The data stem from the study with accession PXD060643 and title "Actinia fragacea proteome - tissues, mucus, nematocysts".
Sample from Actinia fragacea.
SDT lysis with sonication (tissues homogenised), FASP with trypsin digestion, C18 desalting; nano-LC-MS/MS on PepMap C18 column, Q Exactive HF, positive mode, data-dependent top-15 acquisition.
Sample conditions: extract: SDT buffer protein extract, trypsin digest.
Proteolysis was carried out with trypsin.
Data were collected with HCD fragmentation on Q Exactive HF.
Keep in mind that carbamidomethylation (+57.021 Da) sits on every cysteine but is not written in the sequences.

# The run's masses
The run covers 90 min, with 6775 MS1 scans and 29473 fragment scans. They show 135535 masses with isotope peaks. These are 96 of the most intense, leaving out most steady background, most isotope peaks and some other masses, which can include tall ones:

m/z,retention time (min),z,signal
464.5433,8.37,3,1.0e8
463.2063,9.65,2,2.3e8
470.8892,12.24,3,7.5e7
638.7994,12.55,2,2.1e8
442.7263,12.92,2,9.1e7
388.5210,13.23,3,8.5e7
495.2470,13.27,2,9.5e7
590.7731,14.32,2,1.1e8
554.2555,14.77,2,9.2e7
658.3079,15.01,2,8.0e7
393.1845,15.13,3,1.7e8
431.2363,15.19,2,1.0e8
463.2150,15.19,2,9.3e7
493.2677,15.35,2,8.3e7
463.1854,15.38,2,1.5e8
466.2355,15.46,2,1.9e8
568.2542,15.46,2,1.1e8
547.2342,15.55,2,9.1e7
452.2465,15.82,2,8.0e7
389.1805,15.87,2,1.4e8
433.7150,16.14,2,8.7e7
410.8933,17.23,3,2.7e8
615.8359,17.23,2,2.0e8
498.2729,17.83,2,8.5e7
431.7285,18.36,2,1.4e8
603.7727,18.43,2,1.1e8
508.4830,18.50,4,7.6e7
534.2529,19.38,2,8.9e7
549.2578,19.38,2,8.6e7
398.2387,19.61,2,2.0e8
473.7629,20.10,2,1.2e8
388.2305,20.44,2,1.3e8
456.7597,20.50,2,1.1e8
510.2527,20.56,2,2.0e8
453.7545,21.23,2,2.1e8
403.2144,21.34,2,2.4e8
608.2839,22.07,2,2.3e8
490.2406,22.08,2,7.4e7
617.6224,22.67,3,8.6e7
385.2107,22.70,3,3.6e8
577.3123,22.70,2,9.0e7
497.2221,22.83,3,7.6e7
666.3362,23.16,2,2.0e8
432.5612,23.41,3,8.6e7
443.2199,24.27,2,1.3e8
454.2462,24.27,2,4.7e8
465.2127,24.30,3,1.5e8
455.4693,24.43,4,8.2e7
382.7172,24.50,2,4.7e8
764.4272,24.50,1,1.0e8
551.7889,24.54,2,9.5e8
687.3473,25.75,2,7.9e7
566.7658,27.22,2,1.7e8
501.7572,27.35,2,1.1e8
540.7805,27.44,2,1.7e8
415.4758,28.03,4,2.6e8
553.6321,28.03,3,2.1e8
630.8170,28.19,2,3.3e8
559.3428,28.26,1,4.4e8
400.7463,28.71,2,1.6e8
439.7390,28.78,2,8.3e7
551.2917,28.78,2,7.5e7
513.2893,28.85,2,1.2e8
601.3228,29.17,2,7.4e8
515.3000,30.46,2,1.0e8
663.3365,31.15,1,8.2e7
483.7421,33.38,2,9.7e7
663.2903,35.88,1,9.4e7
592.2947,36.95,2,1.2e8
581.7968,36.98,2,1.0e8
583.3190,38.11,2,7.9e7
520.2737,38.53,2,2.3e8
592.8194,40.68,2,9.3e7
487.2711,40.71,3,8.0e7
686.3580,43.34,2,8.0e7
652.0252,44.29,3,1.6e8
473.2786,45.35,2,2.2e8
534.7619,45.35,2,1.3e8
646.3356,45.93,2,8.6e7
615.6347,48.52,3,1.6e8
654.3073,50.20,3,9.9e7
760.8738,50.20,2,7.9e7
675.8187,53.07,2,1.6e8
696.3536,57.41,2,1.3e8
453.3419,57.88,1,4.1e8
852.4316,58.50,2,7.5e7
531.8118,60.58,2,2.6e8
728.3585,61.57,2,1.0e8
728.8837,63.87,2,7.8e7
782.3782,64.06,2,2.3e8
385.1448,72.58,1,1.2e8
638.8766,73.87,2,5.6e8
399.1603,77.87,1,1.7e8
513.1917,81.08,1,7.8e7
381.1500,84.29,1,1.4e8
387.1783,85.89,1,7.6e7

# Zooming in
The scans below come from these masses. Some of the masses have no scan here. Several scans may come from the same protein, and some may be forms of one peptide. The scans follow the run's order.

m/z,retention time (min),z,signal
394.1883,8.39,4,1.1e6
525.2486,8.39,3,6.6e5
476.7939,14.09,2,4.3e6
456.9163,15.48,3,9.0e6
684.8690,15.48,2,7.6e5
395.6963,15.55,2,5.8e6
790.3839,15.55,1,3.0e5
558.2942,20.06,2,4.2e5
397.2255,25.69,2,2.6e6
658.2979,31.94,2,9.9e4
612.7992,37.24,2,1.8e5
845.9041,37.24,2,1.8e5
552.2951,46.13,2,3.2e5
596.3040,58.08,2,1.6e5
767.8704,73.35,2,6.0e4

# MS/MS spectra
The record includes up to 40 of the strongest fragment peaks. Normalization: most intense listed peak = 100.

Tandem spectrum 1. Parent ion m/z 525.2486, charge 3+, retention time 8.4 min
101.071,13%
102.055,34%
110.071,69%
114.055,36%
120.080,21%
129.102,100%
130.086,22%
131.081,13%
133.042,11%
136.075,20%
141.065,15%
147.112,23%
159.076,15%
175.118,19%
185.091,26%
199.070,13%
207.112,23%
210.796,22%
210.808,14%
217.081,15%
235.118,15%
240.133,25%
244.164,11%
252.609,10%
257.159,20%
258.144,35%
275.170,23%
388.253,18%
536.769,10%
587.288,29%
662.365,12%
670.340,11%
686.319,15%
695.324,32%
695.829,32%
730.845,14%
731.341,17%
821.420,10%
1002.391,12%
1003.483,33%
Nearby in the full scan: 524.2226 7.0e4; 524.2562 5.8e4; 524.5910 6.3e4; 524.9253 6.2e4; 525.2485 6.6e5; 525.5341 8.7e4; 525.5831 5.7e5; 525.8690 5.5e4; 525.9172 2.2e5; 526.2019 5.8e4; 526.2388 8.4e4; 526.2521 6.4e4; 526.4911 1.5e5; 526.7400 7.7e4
First choice: [Acetyl]-AASETGDHTHHIQK
Match confidence: 99%
Ion assignments: 101.071 = immonium Q, 102.055 = immonium E, 110.071 = immonium H, 114.055 = b1, 129.102 = y1-H2O, 130.086 = y1-NH3, 147.112 = y1, 185.091 = b2, 257.159 = y2-H2O, 258.144 = y2-NH3, 275.170 = y2, 388.253 = y3, 536.769 = y9^2, 587.288 = y10^2, 662.365 = y5, 686.319 = y12-H2O^2, 695.324 = y12^2, 695.829 = y12^2 13C, 730.845 = y13^2, 731.341 = y13^2 13C

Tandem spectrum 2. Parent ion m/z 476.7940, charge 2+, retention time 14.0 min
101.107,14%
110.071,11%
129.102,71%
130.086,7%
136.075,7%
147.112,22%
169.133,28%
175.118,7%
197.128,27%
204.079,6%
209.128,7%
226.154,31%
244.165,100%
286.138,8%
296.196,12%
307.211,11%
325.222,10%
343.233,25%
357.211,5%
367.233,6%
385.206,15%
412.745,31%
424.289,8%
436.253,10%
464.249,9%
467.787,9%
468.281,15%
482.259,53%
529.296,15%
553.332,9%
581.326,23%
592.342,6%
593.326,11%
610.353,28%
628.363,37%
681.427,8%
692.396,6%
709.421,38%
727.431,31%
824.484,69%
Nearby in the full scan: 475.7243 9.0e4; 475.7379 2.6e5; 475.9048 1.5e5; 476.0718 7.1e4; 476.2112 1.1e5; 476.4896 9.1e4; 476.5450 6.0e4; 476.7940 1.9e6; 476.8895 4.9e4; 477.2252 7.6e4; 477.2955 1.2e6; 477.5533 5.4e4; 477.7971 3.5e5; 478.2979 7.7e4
First choice: KPVVADVPK
Match confidence: 99%
Ion assignments: 101.107 = a1, 129.102 = y1-H2O, 130.086 = y1-NH3, 147.112 = y1, 169.133 = PV-CO internal, 197.128 = PV internal, 209.128 = b2-NH3, 226.154 = b2, 244.165 = y2, 286.138 = VAD internal, 296.196 = PVV internal, 307.211 = b3-H2O, 325.222 = b3, 343.233 = y3, 367.233 = PVVA internal, 385.206 = VVAD internal, 412.745 = y8^2, 424.289 = b4, 467.787 = precursor-H2O^2, 468.281 = precursor-NH3^2, 482.259 = PVVAD internal, 529.296 = y5, 581.326 = PVVADV internal, 592.342 = b6-H2O, 593.326 = b6-NH3, 610.353 = b6, 628.363 = y6, 681.427 = a7, 692.396 = b7-NH3, 709.421 = b7, 727.431 = y7, 824.484 = y8

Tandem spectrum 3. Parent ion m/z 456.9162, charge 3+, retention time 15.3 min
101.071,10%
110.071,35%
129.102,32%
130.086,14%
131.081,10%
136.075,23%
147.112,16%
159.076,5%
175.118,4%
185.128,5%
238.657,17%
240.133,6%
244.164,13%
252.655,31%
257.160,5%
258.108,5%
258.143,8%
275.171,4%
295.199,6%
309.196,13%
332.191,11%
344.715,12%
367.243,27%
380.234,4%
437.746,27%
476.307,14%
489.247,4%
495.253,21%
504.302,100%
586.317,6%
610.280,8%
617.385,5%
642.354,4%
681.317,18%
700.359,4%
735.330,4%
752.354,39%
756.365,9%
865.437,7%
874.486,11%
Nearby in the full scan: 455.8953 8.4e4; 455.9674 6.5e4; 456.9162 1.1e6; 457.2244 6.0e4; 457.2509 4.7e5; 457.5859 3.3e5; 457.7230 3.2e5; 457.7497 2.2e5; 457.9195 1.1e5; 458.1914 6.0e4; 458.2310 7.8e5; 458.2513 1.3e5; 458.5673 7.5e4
First choice: RPLHIAADYGQK
Match confidence: 99%
Ion assignments: 101.071 = immonium Q, 110.071 = immonium H, 129.102 = y1-H2O, 130.086 = y1-NH3, 136.075 = immonium Y, 147.112 = y1, 175.118 = b3-H2O^2, 185.128 = IA internal, 252.655 = b4^2, 257.160 = y2-H2O, 258.108 = AAD internal, 258.143 = y2-NH3, 275.171 = y2, 309.196 = b5^2, 332.191 = y3, 344.715 = b6^2, 367.243 = b3, 380.234 = b7^2, 437.746 = b8^2, 476.307 = a4, 495.253 = y4, 504.302 = b4, 610.280 = y5, 617.385 = b5, 681.317 = y6, 735.330 = y7-NH3, 752.354 = y7, 865.437 = y8, 874.486 = b8

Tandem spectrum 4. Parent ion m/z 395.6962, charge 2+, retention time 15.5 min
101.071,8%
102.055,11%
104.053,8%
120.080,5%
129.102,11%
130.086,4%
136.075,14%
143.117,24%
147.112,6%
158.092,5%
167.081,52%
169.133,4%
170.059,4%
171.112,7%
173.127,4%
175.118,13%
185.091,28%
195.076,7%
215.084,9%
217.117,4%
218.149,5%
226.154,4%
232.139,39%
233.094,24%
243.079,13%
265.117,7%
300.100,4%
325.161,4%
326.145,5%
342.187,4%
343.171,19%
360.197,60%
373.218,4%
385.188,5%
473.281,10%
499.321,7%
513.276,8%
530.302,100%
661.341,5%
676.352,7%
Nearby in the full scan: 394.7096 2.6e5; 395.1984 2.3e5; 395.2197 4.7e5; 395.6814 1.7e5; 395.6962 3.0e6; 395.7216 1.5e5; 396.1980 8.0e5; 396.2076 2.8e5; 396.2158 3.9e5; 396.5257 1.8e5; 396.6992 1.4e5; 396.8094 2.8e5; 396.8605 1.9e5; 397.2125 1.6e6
First choice: EMGLQGR
Match confidence: 99%
Ion assignments: 101.071 = immonium Q, 102.055 = a1, 104.053 = immonium M, 143.117 = GL-CO internal, 158.092 = y1-NH3, 171.112 = GL internal, 175.118 = y1, 232.139 = y2, 233.094 = a2, 243.079 = b2-H2O, 300.100 = b3-H2O, 342.187 = y3-H2O, 343.171 = y3-NH3, 360.197 = y3, 473.281 = y4, 513.276 = y5-NH3, 530.302 = y5, 661.341 = y6

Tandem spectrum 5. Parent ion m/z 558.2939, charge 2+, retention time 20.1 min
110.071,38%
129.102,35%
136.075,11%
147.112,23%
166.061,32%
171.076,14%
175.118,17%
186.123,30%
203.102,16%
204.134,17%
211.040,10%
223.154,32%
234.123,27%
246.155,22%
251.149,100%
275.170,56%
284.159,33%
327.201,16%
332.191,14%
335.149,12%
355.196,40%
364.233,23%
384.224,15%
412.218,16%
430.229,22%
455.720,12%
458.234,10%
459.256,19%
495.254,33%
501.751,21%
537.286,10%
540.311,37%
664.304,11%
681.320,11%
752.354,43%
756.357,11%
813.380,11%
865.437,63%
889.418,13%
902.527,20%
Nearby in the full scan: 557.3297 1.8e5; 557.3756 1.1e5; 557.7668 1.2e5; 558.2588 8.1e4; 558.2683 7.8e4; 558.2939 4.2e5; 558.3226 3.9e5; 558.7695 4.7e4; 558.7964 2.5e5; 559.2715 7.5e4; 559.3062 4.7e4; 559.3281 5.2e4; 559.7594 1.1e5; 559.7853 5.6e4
Against scan 3, the neutral mass is about 253.15 Da lighter. The peaks in common include that scan's y1, y2, y3, y4, y6, y7 and y8. Shifted by that mass: scan 3's b4 to 251.149 (b2 here), b5 to 364.233 (b3 here).
First choice: LHIAADYGQK
Match confidence: 99%
Ion assignments: 110.071 = immonium H, 129.102 = y1-H2O, 136.075 = immonium Y, 147.112 = y1, 223.154 = a2, 251.149 = b2, 275.170 = y2, 332.191 = y3, 364.233 = b3, 495.254 = y4, 501.751 = y9^2, 681.320 = y6, 752.354 = y7, 865.437 = y8

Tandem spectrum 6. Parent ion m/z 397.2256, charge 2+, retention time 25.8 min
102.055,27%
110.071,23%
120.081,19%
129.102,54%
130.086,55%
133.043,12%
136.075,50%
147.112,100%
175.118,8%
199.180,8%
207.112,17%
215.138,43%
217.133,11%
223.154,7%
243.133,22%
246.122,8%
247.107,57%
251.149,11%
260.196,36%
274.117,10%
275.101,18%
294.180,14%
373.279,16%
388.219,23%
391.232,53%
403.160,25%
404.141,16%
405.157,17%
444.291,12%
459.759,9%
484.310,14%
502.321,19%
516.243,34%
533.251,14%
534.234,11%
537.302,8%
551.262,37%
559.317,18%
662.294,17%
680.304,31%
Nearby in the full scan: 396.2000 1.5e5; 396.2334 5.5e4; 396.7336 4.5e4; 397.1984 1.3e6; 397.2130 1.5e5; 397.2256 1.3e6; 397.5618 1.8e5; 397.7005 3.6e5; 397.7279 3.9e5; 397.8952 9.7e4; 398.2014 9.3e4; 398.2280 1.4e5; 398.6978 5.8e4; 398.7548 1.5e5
First choice: AGYELLK
Match confidence: 95%
Ion assignments: 102.055 = immonium E, 129.102 = y1-H2O, 130.086 = y1-NH3, 136.075 = immonium Y, 147.112 = y1, 260.196 = y2, 274.117 = b3-H2O, 373.279 = y3, 388.219 = precursor-H2O^2, 403.160 = b4-H2O, 484.310 = y4-H2O, 502.321 = y4, 516.243 = b5-H2O

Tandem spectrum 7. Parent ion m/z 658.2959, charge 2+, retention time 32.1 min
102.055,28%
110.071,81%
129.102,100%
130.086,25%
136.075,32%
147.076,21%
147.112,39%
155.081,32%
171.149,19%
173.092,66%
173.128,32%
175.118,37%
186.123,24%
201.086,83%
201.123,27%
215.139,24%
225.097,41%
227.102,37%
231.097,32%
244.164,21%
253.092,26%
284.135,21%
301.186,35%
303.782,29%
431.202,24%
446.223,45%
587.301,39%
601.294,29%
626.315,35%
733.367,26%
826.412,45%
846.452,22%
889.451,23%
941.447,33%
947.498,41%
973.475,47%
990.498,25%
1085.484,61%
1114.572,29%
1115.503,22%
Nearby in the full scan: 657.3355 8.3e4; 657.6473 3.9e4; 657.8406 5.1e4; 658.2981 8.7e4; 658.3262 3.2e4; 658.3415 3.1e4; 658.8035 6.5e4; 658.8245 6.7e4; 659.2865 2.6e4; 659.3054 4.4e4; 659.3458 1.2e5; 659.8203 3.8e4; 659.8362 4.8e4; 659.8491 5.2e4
First choice: AESSDGPIQFHQ
Match confidence: 99%
Ion assignments: 102.055 = immonium E, 110.071 = immonium H, 147.076 = y1, 173.092 = a2, 201.086 = b2, 284.135 = y2, 431.202 = y3, 826.412 = y7, 941.447 = y8, 1115.503 = y10

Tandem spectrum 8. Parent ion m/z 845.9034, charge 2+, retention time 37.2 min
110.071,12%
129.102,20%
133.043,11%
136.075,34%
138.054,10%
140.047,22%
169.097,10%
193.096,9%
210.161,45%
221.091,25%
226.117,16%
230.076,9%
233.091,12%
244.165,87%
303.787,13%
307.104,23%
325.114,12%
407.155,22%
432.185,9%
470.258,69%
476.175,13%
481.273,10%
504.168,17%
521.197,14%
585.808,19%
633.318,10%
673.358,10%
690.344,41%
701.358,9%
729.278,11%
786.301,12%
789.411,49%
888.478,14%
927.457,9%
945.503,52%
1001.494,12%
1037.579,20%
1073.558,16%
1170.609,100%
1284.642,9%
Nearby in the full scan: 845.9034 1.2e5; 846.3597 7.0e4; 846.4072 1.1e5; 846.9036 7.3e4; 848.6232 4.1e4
First choice: YGADNPQGVVGYPEPK
Match confidence: 99%
Ion assignments: 129.102 = y1-H2O, 136.075 = immonium Y, 193.096 = a2, 221.091 = b2, 226.117 = PQ internal, 230.076 = DN internal, 244.165 = y2, 407.155 = b4, 470.258 = y4, 481.273 = PQGVV internal, 504.168 = b5-NH3, 521.197 = b5, 585.808 = y11^2, 633.318 = y5, 690.344 = y6, 729.278 = b7-NH3, 786.301 = b8-NH3, 789.411 = y7, 888.478 = y8, 945.503 = y9, 1073.558 = y10, 1170.609 = y11, 1284.642 = y12

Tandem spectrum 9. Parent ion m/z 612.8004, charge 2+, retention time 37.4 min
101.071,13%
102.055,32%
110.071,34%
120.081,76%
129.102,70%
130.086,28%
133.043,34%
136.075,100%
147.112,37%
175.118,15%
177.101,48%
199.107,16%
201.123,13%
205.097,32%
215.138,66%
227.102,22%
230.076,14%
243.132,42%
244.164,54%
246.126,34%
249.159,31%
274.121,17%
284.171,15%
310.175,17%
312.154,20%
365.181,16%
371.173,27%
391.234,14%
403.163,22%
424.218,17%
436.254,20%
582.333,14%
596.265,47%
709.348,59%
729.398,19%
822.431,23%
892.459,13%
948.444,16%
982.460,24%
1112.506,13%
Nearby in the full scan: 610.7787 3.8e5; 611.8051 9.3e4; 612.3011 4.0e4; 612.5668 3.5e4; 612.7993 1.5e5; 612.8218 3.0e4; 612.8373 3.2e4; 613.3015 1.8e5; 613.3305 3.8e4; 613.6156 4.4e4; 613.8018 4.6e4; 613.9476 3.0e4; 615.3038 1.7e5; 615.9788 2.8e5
First choice: IECILGN[Deamidated]NYK
Match confidence: 90%
Ion assignments: 102.055 = immonium E, 129.102 = y1-H2O, 130.086 = y1-NH3, 133.043 = immonium C(cam), 136.075 = immonium Y, 147.112 = y1, 215.138 = a2, 243.132 = b2, 310.175 = y2, 403.163 = b3, 424.218 = y3, 596.265 = y5, 709.348 = y6, 822.431 = y7, 982.460 = y8

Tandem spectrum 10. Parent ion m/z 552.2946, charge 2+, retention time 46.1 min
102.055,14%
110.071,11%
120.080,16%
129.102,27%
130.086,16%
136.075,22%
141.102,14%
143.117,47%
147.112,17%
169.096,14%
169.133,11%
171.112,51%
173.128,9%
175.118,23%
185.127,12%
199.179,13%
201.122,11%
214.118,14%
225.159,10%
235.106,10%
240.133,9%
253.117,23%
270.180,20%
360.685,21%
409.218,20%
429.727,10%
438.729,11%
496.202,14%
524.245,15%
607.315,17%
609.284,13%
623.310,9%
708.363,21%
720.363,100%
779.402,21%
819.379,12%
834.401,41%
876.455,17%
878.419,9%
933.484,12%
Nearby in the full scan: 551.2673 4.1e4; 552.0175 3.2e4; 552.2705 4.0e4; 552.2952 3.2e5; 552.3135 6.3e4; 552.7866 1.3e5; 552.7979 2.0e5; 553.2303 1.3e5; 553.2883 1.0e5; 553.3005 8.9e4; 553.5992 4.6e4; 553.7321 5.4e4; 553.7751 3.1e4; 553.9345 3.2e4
First choice: GLVNPVDSFR
Match confidence: 99%
Ion assignments: 120.080 = immonium F, 143.117 = a2, 171.112 = b2, 175.118 = y1, 214.118 = VN internal, 235.106 = SF internal, 270.180 = b3, 360.685 = y6^2, 409.218 = y3, 524.245 = y4, 623.310 = y5, 720.363 = y6, 834.401 = y7

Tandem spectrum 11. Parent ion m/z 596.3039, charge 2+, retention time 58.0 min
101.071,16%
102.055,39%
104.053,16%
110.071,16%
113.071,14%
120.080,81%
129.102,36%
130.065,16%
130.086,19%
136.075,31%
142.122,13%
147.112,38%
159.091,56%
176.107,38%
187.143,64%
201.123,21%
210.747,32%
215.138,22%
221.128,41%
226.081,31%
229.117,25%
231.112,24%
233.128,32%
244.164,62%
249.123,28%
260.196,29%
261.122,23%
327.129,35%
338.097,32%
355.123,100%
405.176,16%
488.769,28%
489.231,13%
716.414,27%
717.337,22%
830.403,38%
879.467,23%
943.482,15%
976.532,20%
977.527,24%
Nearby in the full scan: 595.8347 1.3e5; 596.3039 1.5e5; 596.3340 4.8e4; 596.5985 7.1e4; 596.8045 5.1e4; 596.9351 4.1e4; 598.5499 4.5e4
First choice: FTLGEDWVPK
Match confidence: 90%
Ion assignments: 102.055 = immonium E, 120.080 = immonium F, 129.102 = y1-H2O, 130.086 = y1-NH3, 147.112 = y1, 159.091 = immonium W, 221.128 = a2, 231.112 = b2-H2O, 244.164 = y2, 249.123 = b2, 830.403 = y7, 943.482 = y8

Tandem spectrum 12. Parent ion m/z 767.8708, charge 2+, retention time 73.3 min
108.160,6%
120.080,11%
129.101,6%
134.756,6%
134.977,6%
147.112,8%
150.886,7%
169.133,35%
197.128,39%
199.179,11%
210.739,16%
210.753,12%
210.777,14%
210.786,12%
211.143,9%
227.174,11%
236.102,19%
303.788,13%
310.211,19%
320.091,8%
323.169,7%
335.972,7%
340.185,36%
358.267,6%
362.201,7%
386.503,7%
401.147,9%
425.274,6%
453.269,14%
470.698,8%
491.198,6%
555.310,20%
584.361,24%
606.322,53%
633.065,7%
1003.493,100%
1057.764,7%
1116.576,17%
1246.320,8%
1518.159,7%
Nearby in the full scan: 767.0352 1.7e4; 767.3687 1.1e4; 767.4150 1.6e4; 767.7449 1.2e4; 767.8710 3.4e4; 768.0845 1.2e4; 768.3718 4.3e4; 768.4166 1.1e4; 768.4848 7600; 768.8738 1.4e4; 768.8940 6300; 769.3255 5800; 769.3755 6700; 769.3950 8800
First choice: unknown

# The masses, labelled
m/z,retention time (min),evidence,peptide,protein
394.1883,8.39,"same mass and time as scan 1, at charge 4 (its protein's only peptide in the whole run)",[Acetyl]-AASETGDHTHHIQK,Adenosylhomocysteinase (A0A6P8H9S9) (rests on one peptide)
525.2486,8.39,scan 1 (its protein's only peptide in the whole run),[Acetyl]-AASETGDHTHHIQK,Adenosylhomocysteinase (A0A6P8H9S9) (rests on one peptide)
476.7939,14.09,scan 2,KPVVADVPK,Uncharacterized protein LOC116307204 isoform X1 (A0A6P8J5M8)
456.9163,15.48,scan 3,RPLHIAADYGQK,Myotrophin-like (A0A6P8GY91)
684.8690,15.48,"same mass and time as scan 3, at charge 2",RPLHIAADYGQK,Myotrophin-like (A0A6P8GY91)
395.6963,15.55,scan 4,EMGLQGR,Myotrophin-like (A0A6P8GY91)
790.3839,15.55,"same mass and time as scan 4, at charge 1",EMGLQGR,Myotrophin-like (A0A6P8GY91)
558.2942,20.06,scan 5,LHIAADYGQK,Myotrophin-like (A0A6P8GY91)
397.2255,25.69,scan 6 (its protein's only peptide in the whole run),AGYELLK,Mannan-binding lectin serine protease 1-like (A0A6P8HI13) (rests on one peptide)
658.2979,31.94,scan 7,AESSDGPIQFHQ,Peroxiredoxin-6-like (A0A6P8IU89)
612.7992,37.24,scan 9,IECILGN[Deamidated]NYK,SH3 domain-binding glutamic acid-rich-like protein 3 (A0A6P8IQ09)
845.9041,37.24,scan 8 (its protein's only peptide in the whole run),YGADNPQGVVGYPEPK,Heterogeneous nuclear ribonucleoprotein R-like (A0A6P8IKW7) (rests on one peptide)
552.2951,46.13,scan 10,GLVNPVDSFR,Ubiquitin carboxyl-terminal hydrolase (A0A6P8HA04)
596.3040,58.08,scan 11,FTLGEDWVPK,Ubiquitin carboxyl-terminal hydrolase (A0A6P8HA04)
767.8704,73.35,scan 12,not assigned,-

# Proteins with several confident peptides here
- Scans 3, 4 and 5: 3 peptides of Myotrophin-like (LOC116286781, A0A6P8GY91, Actinia tenebrosa). These scans cover residues 30-48 of its 123 residues.
- Scans 10 and 11: 2 peptides of Ubiquitin carboxyl-terminal hydrolase (LOC116289244, A0A6P8HA04, Actinia tenebrosa). These scans cover residues 366-375 and 491-500 of its 725 residues.